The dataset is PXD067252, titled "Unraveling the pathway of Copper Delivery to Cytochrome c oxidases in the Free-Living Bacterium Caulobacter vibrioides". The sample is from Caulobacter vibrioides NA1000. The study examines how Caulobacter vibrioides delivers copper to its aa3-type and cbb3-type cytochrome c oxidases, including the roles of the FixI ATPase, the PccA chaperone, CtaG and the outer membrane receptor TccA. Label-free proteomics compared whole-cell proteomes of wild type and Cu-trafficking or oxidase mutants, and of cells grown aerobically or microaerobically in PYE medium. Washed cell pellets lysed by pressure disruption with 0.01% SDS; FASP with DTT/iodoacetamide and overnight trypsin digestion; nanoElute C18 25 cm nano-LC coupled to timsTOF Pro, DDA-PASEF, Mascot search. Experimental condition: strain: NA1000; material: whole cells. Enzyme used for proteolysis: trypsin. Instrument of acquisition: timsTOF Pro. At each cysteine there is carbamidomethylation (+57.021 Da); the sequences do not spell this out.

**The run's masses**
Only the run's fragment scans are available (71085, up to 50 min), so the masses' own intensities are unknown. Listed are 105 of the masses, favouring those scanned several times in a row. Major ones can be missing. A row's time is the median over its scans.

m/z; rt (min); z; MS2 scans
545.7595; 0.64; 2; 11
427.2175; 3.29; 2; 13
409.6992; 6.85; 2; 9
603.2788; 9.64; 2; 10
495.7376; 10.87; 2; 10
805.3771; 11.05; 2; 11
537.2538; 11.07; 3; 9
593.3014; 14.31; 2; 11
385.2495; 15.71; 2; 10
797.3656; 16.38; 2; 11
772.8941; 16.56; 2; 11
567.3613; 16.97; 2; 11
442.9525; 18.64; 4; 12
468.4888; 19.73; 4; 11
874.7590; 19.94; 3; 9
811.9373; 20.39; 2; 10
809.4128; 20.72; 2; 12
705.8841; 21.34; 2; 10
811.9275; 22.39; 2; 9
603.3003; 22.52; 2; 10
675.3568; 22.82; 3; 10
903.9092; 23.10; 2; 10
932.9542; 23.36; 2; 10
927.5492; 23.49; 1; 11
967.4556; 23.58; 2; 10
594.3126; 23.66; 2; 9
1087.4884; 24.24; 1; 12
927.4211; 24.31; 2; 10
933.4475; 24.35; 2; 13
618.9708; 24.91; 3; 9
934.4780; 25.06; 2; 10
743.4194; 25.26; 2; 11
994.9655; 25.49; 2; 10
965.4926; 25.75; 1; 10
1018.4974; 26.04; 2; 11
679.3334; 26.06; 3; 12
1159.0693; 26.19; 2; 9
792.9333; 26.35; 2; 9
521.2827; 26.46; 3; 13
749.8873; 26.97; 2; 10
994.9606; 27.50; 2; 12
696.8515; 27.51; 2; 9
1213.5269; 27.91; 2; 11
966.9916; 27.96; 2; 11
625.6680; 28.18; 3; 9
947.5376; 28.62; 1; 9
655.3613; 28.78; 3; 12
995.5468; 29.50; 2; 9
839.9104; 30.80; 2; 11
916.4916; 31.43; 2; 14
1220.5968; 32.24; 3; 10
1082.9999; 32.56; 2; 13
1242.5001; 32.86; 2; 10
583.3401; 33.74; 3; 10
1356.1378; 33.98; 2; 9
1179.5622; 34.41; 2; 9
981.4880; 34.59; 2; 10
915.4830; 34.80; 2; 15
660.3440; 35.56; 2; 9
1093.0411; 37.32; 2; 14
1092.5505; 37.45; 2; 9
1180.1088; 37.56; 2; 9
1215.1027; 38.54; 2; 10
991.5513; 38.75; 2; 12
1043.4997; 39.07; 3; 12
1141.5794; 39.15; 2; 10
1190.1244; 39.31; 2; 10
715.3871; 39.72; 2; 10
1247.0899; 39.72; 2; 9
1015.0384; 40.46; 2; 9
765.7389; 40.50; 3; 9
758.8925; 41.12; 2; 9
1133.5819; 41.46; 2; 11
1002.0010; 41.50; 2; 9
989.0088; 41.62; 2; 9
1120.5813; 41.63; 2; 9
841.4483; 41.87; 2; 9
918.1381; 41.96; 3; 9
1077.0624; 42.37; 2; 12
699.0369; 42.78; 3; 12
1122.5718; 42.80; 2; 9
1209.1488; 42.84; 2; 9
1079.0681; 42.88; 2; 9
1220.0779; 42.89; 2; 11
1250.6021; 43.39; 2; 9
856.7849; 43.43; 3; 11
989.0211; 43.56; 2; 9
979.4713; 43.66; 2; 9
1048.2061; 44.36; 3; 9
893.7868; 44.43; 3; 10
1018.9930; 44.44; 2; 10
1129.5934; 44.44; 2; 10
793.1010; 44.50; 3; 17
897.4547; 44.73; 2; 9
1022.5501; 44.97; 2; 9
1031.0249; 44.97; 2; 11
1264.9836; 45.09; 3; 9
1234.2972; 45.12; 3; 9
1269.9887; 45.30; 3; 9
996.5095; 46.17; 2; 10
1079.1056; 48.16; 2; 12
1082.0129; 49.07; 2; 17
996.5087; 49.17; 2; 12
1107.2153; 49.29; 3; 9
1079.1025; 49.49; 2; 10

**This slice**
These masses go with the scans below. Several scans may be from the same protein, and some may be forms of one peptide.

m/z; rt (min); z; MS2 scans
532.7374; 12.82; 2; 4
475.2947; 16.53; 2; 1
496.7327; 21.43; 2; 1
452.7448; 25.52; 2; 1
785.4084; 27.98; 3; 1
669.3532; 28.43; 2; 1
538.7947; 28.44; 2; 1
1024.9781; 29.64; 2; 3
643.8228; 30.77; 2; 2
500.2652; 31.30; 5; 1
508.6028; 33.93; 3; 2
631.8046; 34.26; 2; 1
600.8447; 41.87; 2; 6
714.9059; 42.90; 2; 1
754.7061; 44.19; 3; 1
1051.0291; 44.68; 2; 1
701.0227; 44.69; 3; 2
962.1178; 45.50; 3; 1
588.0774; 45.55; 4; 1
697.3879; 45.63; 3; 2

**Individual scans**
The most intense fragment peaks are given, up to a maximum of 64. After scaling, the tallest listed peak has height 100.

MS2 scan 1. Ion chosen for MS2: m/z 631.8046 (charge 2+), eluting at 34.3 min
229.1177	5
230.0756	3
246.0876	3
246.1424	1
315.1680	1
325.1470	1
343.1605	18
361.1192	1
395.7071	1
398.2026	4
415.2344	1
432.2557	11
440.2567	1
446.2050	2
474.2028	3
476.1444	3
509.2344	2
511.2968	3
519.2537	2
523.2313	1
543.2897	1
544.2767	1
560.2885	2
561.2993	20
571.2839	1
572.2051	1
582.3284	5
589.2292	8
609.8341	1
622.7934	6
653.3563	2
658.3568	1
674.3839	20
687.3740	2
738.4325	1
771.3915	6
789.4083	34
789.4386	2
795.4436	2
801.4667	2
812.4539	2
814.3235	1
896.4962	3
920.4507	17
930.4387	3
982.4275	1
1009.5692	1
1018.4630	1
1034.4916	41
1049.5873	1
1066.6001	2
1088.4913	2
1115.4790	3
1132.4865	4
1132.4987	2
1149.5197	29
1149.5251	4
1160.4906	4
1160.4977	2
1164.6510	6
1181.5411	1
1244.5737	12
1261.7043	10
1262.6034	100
Ions assigned:
| m/z | ion |
|---|---|
| 229.1177 | b2 |
| 230.0756 | internal-DN |
| 315.1680 | a3 |
| 325.1470 | b3-H2O |
| 343.1605 | b3 |
| 361.1192 | internal-DNM |
| 432.2557 | y3 |
| 446.2050 | a4 |
| 474.2028 | b4 |
| 476.1444 | internal-DNMD |
| 509.2344 | y8-NH3++ |
| 543.2897 | y4-H2O |
| 544.2767 | y4-NH3 |
| 561.2993 | y4 |
| 572.2051 | b5-NH3 |
| 589.2292 | b5 |
| 674.3839 | y5 |
| 771.3915 | y6-H2O |
| 789.4083 | y6 |
| 814.3235 | b7-NH3 |
| 920.4507 | y7 |
| 1034.4916 | y8 |
| 1088.4913 | b9 |
| 1132.4987 | y9-NH3 |
| 1149.5197 | y9 |
| 1262.6034 | prec |
Rank 1: LDNMDIEKER
Confidence: 99%

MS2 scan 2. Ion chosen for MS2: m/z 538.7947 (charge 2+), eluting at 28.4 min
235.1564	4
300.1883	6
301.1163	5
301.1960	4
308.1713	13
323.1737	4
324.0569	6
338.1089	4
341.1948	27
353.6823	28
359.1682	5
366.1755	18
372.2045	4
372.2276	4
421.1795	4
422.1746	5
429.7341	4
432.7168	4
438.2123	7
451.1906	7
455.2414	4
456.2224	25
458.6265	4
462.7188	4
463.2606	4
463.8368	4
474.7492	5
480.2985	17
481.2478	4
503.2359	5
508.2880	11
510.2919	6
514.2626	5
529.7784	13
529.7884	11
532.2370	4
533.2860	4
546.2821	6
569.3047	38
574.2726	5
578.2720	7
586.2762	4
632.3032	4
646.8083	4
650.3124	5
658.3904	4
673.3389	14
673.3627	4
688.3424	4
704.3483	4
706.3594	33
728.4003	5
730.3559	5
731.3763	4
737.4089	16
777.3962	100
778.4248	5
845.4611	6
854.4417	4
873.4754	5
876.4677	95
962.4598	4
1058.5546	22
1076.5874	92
Ions assigned:
| m/z | ion |
|---|---|
| 300.1883 | b3 |
| 308.1713 | internal-VAH |
| 341.1948 | y3 |
| 353.6823 | y6++ |
| 366.1755 | internal-HID |
| 429.7341 | y8-H2O++ |
| 438.2123 | y4-H2O |
| 456.2224 | y4 |
| 503.2359 | internal-HIDH |
| 508.2880 | b5 |
| 529.7884 | prec-H2O++ |
| 569.3047 | y5 |
| 688.3424 | y6-H2O |
| 706.3594 | y6 |
| 777.3962 | y7 |
| 876.4677 | y8 |
| 1076.5874 | prec |
Rank 1: SIVAHIDHGK
Confidence: 99%

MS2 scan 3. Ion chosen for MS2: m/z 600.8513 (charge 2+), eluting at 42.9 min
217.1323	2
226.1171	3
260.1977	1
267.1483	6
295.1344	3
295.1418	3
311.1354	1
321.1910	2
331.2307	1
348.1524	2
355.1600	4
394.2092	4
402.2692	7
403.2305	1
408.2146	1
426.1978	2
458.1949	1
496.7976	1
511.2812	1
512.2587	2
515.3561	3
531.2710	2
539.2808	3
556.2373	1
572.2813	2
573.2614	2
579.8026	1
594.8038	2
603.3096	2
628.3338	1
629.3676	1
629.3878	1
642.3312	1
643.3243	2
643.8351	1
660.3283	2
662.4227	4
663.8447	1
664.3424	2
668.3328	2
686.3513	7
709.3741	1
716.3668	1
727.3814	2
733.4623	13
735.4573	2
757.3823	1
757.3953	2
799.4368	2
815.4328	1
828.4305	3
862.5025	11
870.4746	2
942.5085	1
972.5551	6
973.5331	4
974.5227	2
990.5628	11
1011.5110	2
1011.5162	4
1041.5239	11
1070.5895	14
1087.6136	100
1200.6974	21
Ions assigned:
| m/z | ion |
|---|---|
| 226.1171 | internal-PQ |
| 260.1977 | y2 |
| 321.1910 | b3-H2O |
| 331.2307 | y3 |
| 355.1600 | internal-PQE |
| 402.2692 | y4 |
| 426.1978 | internal-PQEA |
| 515.3561 | y5 |
| 539.2808 | b5 |
| 662.4227 | y6 |
| 668.3328 | b6-H2O |
| 686.3513 | b6 |
| 733.4623 | y7 |
| 799.4368 | b7 |
| 862.5025 | y8 |
| 870.4746 | b8 |
| 972.5551 | y9-H2O |
| 973.5331 | y9-NH3 |
| 990.5628 | y9 |
| 1070.5895 | y10-NH3 |
| 1087.6136 | y10 |
| 1200.6974 | prec |
Rank 1: IPQEAFIAALK
Confidence: 99%

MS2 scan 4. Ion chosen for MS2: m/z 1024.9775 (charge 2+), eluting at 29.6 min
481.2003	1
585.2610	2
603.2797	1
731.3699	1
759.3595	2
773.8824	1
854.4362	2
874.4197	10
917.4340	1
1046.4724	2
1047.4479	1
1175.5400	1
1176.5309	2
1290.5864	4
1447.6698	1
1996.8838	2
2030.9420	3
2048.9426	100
Ions assigned:
| m/z | ion |
|---|---|
| 585.2610 | b7-H2O |
| 603.2797 | b7 |
| 731.3699 | a9 |
| 759.3595 | b9 |
| 854.4362 | b10-H2O |
| 874.4197 | y8 |
| 917.4340 | y19++ |
| 1046.4724 | y10 |
| 1175.5400 | b13 |
| 1290.5864 | y12 |
| 2048.9426 | prec |
Rank 1: SQGSGSVGVLMGDPSGGYHTR
Confidence: 90%

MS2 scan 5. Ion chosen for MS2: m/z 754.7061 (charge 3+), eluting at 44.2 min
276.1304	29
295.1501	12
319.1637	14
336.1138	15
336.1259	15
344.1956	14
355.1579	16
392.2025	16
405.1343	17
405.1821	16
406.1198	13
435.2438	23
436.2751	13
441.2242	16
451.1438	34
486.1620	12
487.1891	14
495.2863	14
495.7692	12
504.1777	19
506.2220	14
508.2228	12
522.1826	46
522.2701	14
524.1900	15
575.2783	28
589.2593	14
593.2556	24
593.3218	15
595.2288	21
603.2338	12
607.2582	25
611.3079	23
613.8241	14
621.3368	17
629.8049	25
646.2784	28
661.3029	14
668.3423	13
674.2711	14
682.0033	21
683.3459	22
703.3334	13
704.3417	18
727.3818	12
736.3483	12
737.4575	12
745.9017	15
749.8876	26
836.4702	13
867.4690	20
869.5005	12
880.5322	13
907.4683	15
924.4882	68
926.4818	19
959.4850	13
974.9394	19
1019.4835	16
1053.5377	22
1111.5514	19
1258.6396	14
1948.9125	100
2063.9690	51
Ions assigned:
| m/z | ion |
|---|---|
| 441.2242 | y3 |
| 451.1438 | internal-DDGY |
| 683.3459 | y5 |
| 749.8876 | y14++ |
| 867.4690 | y7 |
| 907.4683 | y8-NH3 |
| 924.4882 | y8 |
| 974.9394 | y18++ |
| 1053.5377 | y9 |
| 1948.9125 | y18 |
Rank 1: SLIDDGYAVAFGEGLALEHER
Confidence: 90%

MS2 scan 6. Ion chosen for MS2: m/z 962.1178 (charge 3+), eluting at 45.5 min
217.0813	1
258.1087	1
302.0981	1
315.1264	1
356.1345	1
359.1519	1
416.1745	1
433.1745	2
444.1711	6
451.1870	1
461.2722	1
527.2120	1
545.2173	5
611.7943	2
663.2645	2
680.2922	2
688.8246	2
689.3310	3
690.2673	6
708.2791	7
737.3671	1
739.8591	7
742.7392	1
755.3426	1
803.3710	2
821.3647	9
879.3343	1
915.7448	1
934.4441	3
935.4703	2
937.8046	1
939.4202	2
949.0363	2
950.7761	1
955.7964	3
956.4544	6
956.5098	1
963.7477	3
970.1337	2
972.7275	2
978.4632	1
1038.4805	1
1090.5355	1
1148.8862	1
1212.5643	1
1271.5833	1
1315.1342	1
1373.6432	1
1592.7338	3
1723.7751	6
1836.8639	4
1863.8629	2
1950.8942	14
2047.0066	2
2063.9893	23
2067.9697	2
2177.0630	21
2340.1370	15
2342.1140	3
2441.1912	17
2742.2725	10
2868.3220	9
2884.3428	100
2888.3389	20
Ions assigned:
| m/z | ion |
|---|---|
| 217.0813 | internal-DT |
| 258.1087 | b3 |
| 302.0981 | internal-DGE |
| 315.1264 | b4 |
| 416.1745 | a5 |
| 444.1711 | b5 |
| 527.2120 | b6-H2O |
| 545.2173 | b6 |
| 611.7943 | y10++ |
| 688.8246 | y12++ |
| 689.3310 | y12++ isotope |
| 690.2673 | b7-H2O |
| 708.2791 | b7 |
| 803.3710 | b8-H2O |
| 821.3647 | b8 |
| 934.4441 | b9 |
| 956.4544 | prec-NH3+++ |
| 1212.5643 | y21-NH3++ |
| 1592.7338 | y14 |
| 1723.7751 | y15 |
| 1836.8639 | y16 |
| 1950.8942 | y17 |
| 2063.9893 | y18 |
| 2177.0630 | y19 |
| 2340.1370 | y20 |
| 2441.1912 | y21 |
| 2742.2725 | y24 |
| 2884.3428 | prec |
Rank 1: AADGETYILNLMDTPGHVDFAYEVSR
Confidence: 99%

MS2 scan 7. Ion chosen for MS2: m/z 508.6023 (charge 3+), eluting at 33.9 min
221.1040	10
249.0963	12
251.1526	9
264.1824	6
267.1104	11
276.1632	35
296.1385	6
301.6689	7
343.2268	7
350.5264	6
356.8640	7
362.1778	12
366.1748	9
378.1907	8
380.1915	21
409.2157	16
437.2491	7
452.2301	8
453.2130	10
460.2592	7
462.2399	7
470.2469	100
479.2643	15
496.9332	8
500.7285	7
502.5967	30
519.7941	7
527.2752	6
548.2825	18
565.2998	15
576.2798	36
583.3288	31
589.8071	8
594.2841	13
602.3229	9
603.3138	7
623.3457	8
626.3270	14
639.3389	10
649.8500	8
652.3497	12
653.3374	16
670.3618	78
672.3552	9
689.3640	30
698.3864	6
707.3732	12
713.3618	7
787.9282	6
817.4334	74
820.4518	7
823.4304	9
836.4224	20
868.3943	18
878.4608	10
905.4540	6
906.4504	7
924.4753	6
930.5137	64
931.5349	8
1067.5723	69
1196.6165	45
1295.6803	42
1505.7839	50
Ions assigned:
| m/z | ion |
|---|---|
| 249.0963 | internal-EH-H2O |
| 267.1104 | internal-EH |
| 276.1632 | y2 |
| 366.1748 | internal-VEH |
| 380.1915 | internal-EHL |
| 409.2157 | y7++ |
| 452.2301 | y4-H2O |
| 453.2130 | y4-NH3 |
| 462.2399 | b8-H2O++ |
| 470.2469 | y4 |
| 502.5967 | prec-H2O+++ |
| 576.2798 | b5-H2O |
| 583.3288 | y5 |
| 589.8071 | y10-H2O++ |
| 594.2841 | b5 |
| 639.3389 | y11-H2O++ |
| 652.3497 | y6-H2O |
| 653.3374 | y6-NH3 |
| 670.3618 | y6 |
| 689.3640 | b6-H2O |
| 707.3732 | b6 |
| 817.4334 | y7 |
| 836.4224 | b7-H2O |
| 930.5137 | y8 |
| 1067.5723 | y9 |
| 1196.6165 | y10 |
| 1295.6803 | y11 |
Rank 1: EVVEHLFSLGHTR
Confidence: 99%

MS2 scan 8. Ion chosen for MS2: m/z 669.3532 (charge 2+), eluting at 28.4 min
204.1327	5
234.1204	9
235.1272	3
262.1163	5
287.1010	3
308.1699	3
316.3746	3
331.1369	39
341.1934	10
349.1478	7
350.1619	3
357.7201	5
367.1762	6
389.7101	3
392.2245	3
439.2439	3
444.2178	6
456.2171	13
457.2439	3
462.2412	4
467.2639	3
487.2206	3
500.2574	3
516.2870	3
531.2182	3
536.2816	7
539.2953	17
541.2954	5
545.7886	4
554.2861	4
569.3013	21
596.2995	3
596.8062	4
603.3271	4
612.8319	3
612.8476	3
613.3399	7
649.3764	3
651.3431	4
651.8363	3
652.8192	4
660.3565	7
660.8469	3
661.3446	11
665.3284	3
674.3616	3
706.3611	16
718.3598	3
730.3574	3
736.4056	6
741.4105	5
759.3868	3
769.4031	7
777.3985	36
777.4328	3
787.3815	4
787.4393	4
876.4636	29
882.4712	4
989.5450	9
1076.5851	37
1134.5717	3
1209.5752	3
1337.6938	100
Compared with scan 2, the neutral mass is about 261.12 Da heavier. Recurring here: that scan's y3, y4, y5, y6, y7 and y8. Moved by the same mass: scan 2's b5 to 769.4031 (b7 here).
Ions assigned:
| m/z | ion |
|---|---|
| 204.1327 | y2 |
| 234.1204 | a2 |
| 262.1163 | b2 |
| 308.1699 | internal-VAH |
| 331.1369 | b3-H2O |
| 341.1934 | y3 |
| 349.1478 | b3 |
| 444.2178 | b4-H2O |
| 456.2171 | y4 |
| 462.2412 | b4 |
| 569.3013 | y5 |
| 596.2995 | b11++ |
| 596.8062 | b11++ isotope |
| 603.3271 | y11-H2O++ |
| 660.3565 | prec-H2O++ |
| 660.8469 | prec-NH3++ |
| 706.3611 | y6 |
| 759.3868 | y7-H2O |
| 769.4031 | b7 |
| 777.3985 | y7 |
| 876.4636 | y8 |
| 882.4712 | b8 |
| 989.5450 | y9 |
| 1076.5851 | y10 |
| 1134.5717 | b10 |
| 1337.6938 | prec |
Rank 1: NFSIVAHIDHGK
Confidence: 99%

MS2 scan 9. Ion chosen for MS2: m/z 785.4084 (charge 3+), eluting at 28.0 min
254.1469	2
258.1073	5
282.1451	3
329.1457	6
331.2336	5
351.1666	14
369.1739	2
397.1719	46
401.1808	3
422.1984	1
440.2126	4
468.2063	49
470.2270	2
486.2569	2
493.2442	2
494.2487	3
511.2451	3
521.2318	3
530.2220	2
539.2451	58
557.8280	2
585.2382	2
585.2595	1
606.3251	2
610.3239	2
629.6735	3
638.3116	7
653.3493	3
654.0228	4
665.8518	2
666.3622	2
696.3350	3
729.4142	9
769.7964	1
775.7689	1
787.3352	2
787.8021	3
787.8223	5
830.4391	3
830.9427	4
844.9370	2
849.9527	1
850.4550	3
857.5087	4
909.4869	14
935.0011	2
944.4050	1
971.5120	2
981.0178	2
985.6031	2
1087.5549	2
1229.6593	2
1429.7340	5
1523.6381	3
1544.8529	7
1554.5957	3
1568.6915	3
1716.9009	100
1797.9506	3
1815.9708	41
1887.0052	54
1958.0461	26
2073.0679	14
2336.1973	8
Ions assigned:
| m/z | ion |
|---|---|
| 254.1469 | a3 |
| 258.1073 | internal-ADA |
| 282.1451 | b3 |
| 329.1457 | internal-ADAA |
| 331.2336 | y3 |
| 369.1739 | a4 |
| 397.1719 | b4 |
| 440.2126 | a5 |
| 468.2063 | b5 |
| 470.2270 | internal-PTAEA |
| 521.2318 | b6-H2O |
| 539.2451 | b6 |
| 557.8280 | y10++ |
| 638.3116 | b7 |
| 729.4142 | y7 |
| 830.4391 | y15++ |
| 830.9427 | y15++ isotope |
| 849.9527 | y16-H2O++ |
| 850.4550 | y16-H2O++ isotope |
| 857.5087 | y8 |
| 935.0011 | y18-H2O++ |
| 985.6031 | y9 |
| 1544.8529 | y14 |
| 1716.9009 | y16 |
| 1797.9506 | y17-H2O |
| 1815.9708 | y17 |
| 1887.0052 | y18 |
| 1958.0461 | y19 |
| 2073.0679 | y20 |
Rank 1: [-18.0106]-EVADAAVGDTITDEKKPTAEALK
Confidence: 75%

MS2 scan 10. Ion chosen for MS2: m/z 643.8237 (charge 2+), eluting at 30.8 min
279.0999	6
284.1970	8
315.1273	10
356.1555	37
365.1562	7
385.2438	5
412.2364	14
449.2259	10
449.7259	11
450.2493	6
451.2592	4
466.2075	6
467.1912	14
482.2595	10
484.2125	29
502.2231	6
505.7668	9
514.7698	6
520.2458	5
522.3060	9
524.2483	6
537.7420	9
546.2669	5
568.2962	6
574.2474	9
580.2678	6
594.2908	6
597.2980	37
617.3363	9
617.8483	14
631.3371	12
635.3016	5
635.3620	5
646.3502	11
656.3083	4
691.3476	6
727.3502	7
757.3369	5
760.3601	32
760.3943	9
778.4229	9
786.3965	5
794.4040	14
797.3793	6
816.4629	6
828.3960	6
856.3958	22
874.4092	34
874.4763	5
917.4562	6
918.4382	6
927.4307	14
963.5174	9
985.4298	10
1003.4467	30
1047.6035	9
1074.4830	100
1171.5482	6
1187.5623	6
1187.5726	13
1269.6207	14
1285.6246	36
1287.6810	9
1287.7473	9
Ions assigned: none
Rank 1: unidentified

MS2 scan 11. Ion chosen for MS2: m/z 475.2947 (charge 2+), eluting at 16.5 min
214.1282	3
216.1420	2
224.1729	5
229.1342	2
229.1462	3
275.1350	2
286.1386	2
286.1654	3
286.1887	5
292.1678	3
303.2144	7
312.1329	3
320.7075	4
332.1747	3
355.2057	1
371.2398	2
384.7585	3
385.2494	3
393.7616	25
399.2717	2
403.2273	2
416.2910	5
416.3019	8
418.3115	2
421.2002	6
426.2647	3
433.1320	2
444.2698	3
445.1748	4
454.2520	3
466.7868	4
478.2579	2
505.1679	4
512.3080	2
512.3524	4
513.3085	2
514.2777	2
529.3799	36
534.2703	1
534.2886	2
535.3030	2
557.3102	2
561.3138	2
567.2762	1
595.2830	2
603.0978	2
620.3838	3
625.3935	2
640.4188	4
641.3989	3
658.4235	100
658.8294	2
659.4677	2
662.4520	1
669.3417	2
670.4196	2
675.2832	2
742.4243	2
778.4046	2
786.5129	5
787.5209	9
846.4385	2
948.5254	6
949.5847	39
Ions assigned:
| m/z | ion |
|---|---|
| 275.1350 | b2-NH3 |
| 286.1887 | y2-NH3 |
| 292.1678 | b2 |
| 303.2144 | y2 |
| 320.7075 | y5-H2O++ |
| 384.7585 | y6-H2O++ |
| 385.2494 | y6-NH3++ |
| 393.7616 | y6++ |
| 399.2717 | y3-NH3 |
| 416.3019 | y3 |
| 421.2002 | b3 |
| 466.7868 | prec-NH3++ |
| 512.3524 | y4-NH3 |
| 529.3799 | y4 |
| 534.2886 | b4 |
| 640.4188 | y5-H2O |
| 641.3989 | y5-NH3 |
| 658.4235 | y5 |
| 786.5129 | y6 |
| 949.5847 | prec |
Rank 1: YKELLKR
Confidence: 99%

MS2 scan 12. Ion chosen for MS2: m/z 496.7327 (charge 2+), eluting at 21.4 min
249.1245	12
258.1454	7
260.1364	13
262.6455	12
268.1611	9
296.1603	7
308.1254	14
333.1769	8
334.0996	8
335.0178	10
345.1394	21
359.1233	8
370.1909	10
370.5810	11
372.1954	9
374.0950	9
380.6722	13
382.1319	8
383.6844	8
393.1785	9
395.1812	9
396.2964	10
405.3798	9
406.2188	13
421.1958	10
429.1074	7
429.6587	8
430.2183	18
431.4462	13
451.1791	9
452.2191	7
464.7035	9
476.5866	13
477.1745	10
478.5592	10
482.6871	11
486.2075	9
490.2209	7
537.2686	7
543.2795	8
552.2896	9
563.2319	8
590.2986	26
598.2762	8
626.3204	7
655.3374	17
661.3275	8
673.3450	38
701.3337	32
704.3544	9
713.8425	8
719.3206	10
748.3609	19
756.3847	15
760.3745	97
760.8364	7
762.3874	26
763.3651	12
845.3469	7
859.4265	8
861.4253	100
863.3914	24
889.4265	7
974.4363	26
Ions assigned:
| m/z | ion |
|---|---|
| 393.1785 | y3 |
| 486.2075 | b5-NH3 |
| 490.2209 | y4 |
| 673.3450 | a7 |
| 701.3337 | b7 |
| 760.3745 | y7 |
| 861.4253 | y8 |
Rank 1: MTGGRPTWS
Confidence: 95%

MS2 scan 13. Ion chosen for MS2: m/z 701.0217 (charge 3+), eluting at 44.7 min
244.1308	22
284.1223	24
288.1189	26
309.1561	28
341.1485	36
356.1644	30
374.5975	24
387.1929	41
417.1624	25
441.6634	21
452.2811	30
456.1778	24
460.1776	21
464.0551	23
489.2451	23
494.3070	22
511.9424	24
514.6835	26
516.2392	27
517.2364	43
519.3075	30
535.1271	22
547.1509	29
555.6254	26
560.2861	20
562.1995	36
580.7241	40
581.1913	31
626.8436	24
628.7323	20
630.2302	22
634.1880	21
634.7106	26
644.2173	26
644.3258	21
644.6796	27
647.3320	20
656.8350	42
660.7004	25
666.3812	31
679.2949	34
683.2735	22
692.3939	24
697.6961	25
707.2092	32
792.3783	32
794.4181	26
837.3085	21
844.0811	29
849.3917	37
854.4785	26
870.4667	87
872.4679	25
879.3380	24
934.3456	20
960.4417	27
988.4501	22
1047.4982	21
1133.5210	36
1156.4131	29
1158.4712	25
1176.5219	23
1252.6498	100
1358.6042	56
Ions assigned:
| m/z | ion |
|---|---|
| 284.1223 | internal-PGE |
| 288.1189 | b3 |
| 387.1929 | b4 |
| 516.2392 | b5 |
| 519.3075 | y5 |
| 626.8436 | y12++ |
| 666.3812 | y6 |
| 679.2949 | b6 |
| 792.3783 | b7 |
| 849.3917 | b8 |
| 870.4667 | y8 |
| 1252.6498 | y12 |
Rank 1: ATDVEYLGPGEVGFFTASIK
Confidence: 90%

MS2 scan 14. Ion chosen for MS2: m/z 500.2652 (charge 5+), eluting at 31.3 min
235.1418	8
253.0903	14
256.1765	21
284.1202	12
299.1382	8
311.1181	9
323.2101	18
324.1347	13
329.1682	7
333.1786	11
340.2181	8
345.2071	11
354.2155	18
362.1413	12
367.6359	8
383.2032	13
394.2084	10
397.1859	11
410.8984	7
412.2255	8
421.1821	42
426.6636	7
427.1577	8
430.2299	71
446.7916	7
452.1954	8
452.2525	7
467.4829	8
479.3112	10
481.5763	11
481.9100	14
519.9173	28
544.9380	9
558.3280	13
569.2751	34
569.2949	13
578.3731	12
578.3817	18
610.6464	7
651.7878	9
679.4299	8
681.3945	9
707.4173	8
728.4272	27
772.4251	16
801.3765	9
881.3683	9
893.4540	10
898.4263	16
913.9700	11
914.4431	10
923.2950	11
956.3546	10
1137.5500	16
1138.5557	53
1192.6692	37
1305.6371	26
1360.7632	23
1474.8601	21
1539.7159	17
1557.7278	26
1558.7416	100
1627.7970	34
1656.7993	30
Ions assigned:
| m/z | ion |
|---|---|
| 256.1765 | b2 |
| 323.2101 | internal-PPK |
| 333.1786 | y3 |
| 345.2071 | b6-H2O++ |
| 354.2155 | b6++ |
| 412.2255 | y4-H2O |
| 421.1821 | internal-DPAH |
| 430.2299 | y4 |
| 452.2525 | internal-PPKE |
| 479.3112 | internal-RPPK |
| 481.5763 | b13+++ |
| 481.9100 | b13+++ isotope |
| 519.9173 | b14+++ |
| 558.3280 | y5 |
| 569.2751 | b10++ |
| 578.3731 | b5 |
| 679.4299 | a6 |
| 707.4173 | b6 |
| 728.4272 | y7 |
| 913.9700 | b17++ |
| 1137.5500 | b10 |
| 1192.6692 | y11 |
| 1305.6371 | b12 |
| 1360.7632 | y13 |
| 1539.7159 | b14-H2O |
| 1557.7278 | b14 |
| 1656.7993 | b15 |
Rank 1: VRPPKEGEEDPAHDVLGLKPGEK
Confidence: 99%

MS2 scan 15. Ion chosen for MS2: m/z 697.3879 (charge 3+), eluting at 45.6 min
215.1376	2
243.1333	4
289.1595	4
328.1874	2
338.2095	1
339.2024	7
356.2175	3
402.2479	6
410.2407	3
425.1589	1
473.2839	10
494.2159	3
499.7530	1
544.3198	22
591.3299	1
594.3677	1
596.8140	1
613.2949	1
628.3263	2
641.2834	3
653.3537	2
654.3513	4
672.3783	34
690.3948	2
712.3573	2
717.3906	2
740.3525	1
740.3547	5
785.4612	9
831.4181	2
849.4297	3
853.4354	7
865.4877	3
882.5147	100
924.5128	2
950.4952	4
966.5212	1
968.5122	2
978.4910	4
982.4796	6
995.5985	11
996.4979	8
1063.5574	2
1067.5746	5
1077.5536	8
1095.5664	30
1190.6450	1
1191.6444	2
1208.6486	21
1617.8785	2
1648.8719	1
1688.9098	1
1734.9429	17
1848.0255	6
Ions assigned:
| m/z | ion |
|---|---|
| 215.1376 | a2 |
| 243.1333 | b2 |
| 289.1595 | y3 |
| 338.2095 | b3-H2O |
| 339.2024 | internal-IPQ |
| 356.2175 | b3 |
| 402.2479 | y4 |
| 410.2407 | internal-PIQA |
| 473.2839 | y5 |
| 494.2159 | internal-PQHM |
| 544.3198 | y6 |
| 641.2834 | internal-PQHMF |
| 653.3537 | b11++ |
| 672.3783 | y7 |
| 740.3547 | internal-PQHMFV |
| 785.4612 | y8 |
| 831.4181 | b7-H2O |
| 849.4297 | b7 |
| 865.4877 | y9-NH3 |
| 882.5147 | y9 |
| 924.5128 | y17++ |
| 978.4910 | b8-H2O |
| 995.5985 | y10 |
| 996.4979 | b8 |
| 1067.5746 | a9 |
| 1077.5536 | b9-H2O |
| 1095.5664 | b9 |
| 1190.6450 | b10-H2O |
| 1191.6444 | b10-H2O isotope |
| 1208.6486 | b10 |
| 1617.8785 | b14 |
| 1688.9098 | b15 |
| 1734.9429 | y16 |
| 1848.0255 | y17 |
Rank 1: ELIPQHMFVIPIQAAIGGR
Confidence: 99%

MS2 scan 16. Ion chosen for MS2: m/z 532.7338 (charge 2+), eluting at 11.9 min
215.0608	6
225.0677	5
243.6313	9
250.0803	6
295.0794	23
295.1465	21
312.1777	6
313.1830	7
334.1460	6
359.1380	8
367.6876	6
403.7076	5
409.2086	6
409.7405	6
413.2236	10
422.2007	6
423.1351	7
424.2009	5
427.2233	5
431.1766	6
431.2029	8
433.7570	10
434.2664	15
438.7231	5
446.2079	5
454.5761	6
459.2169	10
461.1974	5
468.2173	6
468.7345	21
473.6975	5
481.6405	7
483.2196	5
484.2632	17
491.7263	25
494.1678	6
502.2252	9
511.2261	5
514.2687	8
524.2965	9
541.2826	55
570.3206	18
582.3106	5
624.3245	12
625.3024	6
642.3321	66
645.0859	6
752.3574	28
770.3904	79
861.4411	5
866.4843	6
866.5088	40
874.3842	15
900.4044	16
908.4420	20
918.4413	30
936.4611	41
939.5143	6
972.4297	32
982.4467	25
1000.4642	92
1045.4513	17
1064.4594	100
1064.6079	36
Ions assigned:
| m/z | ion |
|---|---|
| 295.0794 | b2 |
| 312.1777 | y2 |
| 359.1380 | b3-CH4SO |
| 413.2236 | y3 |
| 423.1351 | b3 |
| 459.2169 | y8++ |
| 484.2632 | y4 |
| 541.2826 | y5 |
| 624.3245 | y6-H2O |
| 625.3024 | y6-NH3 |
| 642.3321 | y6 |
| 770.3904 | y7 |
| 900.4044 | y8-NH3 |
| 1064.4594 | prec |
Rank 1: M[+15.9949]M[+15.9949]QTGATHR
Confidence: 99%

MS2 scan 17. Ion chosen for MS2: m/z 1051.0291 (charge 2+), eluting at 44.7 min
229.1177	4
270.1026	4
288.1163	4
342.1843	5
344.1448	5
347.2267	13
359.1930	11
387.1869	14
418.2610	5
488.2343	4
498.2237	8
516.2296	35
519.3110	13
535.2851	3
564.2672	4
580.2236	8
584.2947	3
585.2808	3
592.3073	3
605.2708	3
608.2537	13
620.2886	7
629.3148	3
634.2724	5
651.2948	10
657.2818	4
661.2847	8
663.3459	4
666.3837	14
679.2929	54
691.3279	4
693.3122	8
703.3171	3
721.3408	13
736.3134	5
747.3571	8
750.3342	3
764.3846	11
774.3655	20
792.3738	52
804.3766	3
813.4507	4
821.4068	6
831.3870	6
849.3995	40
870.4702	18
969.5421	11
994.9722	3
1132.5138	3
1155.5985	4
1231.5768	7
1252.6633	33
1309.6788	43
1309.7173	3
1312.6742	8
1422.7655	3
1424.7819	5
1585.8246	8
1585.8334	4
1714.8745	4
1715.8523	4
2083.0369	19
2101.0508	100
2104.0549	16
Same neutral mass as scan 13, at another charge and at about the same time. The peaks in common include that scan's b5, b6, b7, b8, y5, y6, y8 and y12.
Ions assigned:
| m/z | ion |
|---|---|
| 229.1177 | internal-VE |
| 288.1163 | b3 |
| 344.1448 | internal-DVE |
| 347.2267 | y3 |
| 359.1930 | a4 |
| 387.1869 | b4 |
| 418.2610 | y4 |
| 488.2343 | a5 |
| 498.2237 | b5-H2O |
| 516.2296 | b5 |
| 519.3110 | y5 |
| 651.2948 | a6 |
| 661.2847 | b6-H2O |
| 666.3837 | y6 |
| 679.2929 | b6 |
| 764.3846 | a7 |
| 774.3655 | b7-H2O |
| 792.3738 | b7 |
| 813.4507 | y7 |
| 821.4068 | a8 |
| 831.3870 | b8-H2O |
| 849.3995 | b8 |
| 870.4702 | y8 |
| 969.5421 | y9 |
| 1132.5138 | b11 |
| 1155.5985 | y11 |
| 1231.5768 | b12 |
| 1252.6633 | y12 |
| 1309.6788 | y13 |
| 1422.7655 | y14 |
| 1585.8246 | y15 |
| 1714.8745 | y16 |
| 2101.0508 | prec |
Rank 1: ATDVEYLGPGEVGFFTASIK
Confidence: 99%

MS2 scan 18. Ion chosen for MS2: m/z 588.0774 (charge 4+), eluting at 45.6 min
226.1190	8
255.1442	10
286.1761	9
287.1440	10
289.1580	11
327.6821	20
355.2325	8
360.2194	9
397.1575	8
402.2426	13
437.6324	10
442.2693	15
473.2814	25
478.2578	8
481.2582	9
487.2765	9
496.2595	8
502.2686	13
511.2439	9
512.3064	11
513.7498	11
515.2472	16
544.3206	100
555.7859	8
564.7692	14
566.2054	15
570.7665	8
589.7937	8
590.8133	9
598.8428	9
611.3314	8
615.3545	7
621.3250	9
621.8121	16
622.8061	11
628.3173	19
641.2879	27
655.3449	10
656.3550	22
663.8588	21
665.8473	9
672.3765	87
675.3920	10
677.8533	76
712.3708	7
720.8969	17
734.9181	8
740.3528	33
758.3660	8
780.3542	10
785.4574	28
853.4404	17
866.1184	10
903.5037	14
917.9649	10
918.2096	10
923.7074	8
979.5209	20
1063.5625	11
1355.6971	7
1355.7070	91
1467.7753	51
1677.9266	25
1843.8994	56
Compared with scan 15, this peptide measures about 259.14 Da heavier. Recurring here: scan 15's y3, y4, y5, y6, y7 and y8. Moved by the same mass: that scan's b2 to 502.2686 (b4 here), b3 to 615.3545 (b5 here), b10 to 1467.7753 (b12 here).
Ions assigned:
| m/z | ion |
|---|---|
| 226.1190 | internal-PQ |
| 289.1580 | y3 |
| 402.2426 | y4 |
| 473.2814 | y5 |
| 502.2686 | b4 |
| 544.3206 | y6 |
| 615.3545 | b5 |
| 628.3173 | b10++ |
| 641.2879 | internal-PQHMF |
| 655.3449 | y7-NH3 |
| 672.3765 | y7 |
| 677.8533 | b11++ |
| 740.3528 | internal-PQHMFV |
| 785.4574 | y8 |
| 903.5037 | b15++ |
| 1467.7753 | b12 |
| 1677.9266 | b14 |
Rank 1: MKELIPQHMFVIPIQAAIGGR
Confidence: 99%

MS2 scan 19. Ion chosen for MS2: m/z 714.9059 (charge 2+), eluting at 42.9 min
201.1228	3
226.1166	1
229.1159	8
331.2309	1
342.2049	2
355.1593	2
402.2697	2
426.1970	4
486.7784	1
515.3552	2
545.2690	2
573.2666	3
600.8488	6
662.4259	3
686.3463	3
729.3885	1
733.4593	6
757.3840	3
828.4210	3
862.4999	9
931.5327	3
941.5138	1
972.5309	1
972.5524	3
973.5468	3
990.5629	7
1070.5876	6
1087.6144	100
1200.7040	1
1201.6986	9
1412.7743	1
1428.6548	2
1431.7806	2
Relative to scan 3, the neutral mass is about 228.11 Da heavier. Recurring here: that scan's y3, y4, y5, y6, y7, y8, y9 and y10.
Ions assigned:
| m/z | ion |
|---|---|
| 201.1228 | a2 |
| 226.1166 | internal-PQ |
| 229.1159 | b2 |
| 331.2309 | y3 |
| 342.2049 | b3 |
| 355.1593 | internal-PQE |
| 402.2697 | y4 |
| 426.1970 | internal-PQEA |
| 486.7784 | y9-H2O++ |
| 515.3552 | y5 |
| 573.2666 | internal-PQEAF |
| 600.8488 | y11++ |
| 662.4259 | y6 |
| 686.3463 | internal-PQEAFI |
| 733.4593 | y7 |
| 862.4999 | y8 |
| 972.5524 | y9-H2O |
| 973.5468 | y9-NH3 |
| 990.5629 | y9 |
| 1070.5876 | y10-NH3 |
| 1087.6144 | y10 |
| 1200.7040 | y11 |
Rank 1: VEIPQEAFIAALK
Confidence: 99%

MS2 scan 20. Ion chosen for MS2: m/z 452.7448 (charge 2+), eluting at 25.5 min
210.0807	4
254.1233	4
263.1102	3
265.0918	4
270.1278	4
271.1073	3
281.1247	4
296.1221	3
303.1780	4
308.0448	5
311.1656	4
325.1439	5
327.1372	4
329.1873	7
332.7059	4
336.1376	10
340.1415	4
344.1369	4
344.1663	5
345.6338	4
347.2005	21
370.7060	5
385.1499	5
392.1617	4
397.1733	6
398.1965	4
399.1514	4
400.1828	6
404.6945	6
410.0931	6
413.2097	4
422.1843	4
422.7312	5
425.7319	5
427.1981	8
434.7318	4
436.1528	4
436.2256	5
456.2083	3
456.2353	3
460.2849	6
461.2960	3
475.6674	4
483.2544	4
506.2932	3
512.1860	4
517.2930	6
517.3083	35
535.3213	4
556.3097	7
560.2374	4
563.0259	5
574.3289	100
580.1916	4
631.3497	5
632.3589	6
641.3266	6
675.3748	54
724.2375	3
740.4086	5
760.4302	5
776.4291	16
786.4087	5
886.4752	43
Ions assigned:
| m/z | ion |
|---|---|
| 329.1873 | y3-H2O |
| 347.2005 | y3 |
| 427.1981 | b5-H2O |
| 460.2849 | y4 |
| 517.3083 | y5 |
| 556.3097 | y6-H2O |
| 574.3289 | y6 |
| 641.3266 | b7-H2O |
| 675.3748 | y7 |
| 776.4291 | y8 |
Rank 1: QTTGGLTAR
Confidence: 99%

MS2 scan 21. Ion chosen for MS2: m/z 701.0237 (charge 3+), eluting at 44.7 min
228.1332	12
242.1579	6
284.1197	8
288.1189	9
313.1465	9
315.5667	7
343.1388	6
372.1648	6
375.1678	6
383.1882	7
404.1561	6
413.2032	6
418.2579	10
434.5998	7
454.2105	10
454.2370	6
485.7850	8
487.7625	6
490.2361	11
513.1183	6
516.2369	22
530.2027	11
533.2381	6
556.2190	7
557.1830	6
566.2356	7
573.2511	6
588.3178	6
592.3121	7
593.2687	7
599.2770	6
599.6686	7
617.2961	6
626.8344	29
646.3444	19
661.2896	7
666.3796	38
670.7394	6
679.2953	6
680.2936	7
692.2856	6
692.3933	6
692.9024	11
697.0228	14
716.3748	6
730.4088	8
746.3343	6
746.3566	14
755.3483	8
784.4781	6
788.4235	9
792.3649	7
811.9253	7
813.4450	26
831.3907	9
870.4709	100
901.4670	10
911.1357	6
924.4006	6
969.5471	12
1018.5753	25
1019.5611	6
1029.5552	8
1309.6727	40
The same neutral mass as scan 17, at another charge and at about the same time. The peaks in common include scan 17's b6, b7, y4, y6, y7, y8, y9 and y13.
Ions assigned:
| m/z | ion |
|---|---|
| 288.1189 | b3 |
| 418.2579 | y4 |
| 516.2369 | b5 |
| 626.8344 | y12++ |
| 646.3444 | y13-H2O++ |
| 661.2896 | b6-H2O |
| 666.3796 | y6 |
| 679.2953 | b6 |
| 792.3649 | b7 |
| 813.4450 | y7 |
| 831.3907 | b8-H2O |
| 870.4709 | y8 |
| 969.5471 | y9 |
| 1309.6727 | y13 |
Rank 1: ATDVEYLGPGEVGFFTASIK
Confidence: 99%

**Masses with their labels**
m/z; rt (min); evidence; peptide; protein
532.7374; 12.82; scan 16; M[+15.9949]M[+15.9949]QTGATHR; lepA
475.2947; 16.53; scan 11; YKELLKR; DnaJ domain protein (A0A0H3CDY5)
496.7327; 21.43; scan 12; MTGGRPTWS; DnaJ domain protein (A0A0H3CDY5)
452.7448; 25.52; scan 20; QTTGGLTAR; lepA
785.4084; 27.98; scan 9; [-18.0106]-EVADAAVGDTITDEKKPTAEALK (uncertain); lepA, if the peptide is right
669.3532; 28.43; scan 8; NFSIVAHIDHGK; lepA
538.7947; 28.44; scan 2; SIVAHIDHGK; lepA
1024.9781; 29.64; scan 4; SQGSGSVGVLMGDPSGGYHTR; LacI-family transcriptional regulator (A0A0H3C5A4)
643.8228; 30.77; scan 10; unknown; -
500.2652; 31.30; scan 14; VRPPKEGEEDPAHDVLGLKPGEK; DnaJ domain protein (A0A0H3CDY5)
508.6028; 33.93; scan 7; EVVEHLFSLGHTR; LacI-family transcriptional regulator (A0A0H3C5A4)
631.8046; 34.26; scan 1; LDNMDIEKER; lepA
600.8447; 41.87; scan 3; IPQEAFIAALK; lepA
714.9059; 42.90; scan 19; VEIPQEAFIAALK; lepA
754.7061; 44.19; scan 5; SLIDDGYAVAFGEGLALEHER; Enoyl-CoA hydratase/isomerase family (A0A0H3C7F5)
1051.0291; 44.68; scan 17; ATDVEYLGPGEVGFFTASIK; lepA
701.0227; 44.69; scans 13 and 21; ATDVEYLGPGEVGFFTASIK; lepA
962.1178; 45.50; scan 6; AADGETYILNLMDTPGHVDFAYEVSR; lepA
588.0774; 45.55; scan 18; MKELIPQHMFVIPIQAAIGGR; lepA
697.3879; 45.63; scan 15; ELIPQHMFVIPIQAAIGGR; lepA

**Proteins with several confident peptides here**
- Scans 1, 2, 3, 6, 8, 13, 15, 16, 17, 18, 19, 20 and 21: 11 peptides of Elongation factor 4 (lepA, B8H2Z7). These scans cover residues 11-22, 31-39, 46-55, 70-95, 230-238, 249-268, 520-540 and 586-598 of its 602 residues. Scan 9 may belong here too.
- Scans 4 and 7: 2 peptides of LacI-family transcriptional regulator (CCNA_01020, A0A0H3C5A4). These scans cover residues 56-76 and 168-180 of its 347 residues.
- Scans 11, 12 and 14: 3 peptides of DnaJ domain protein (CCNA_03105, A0A0H3CDY5). These scans cover residues 16-38, 98-106 and 178-184 of its 216 residues.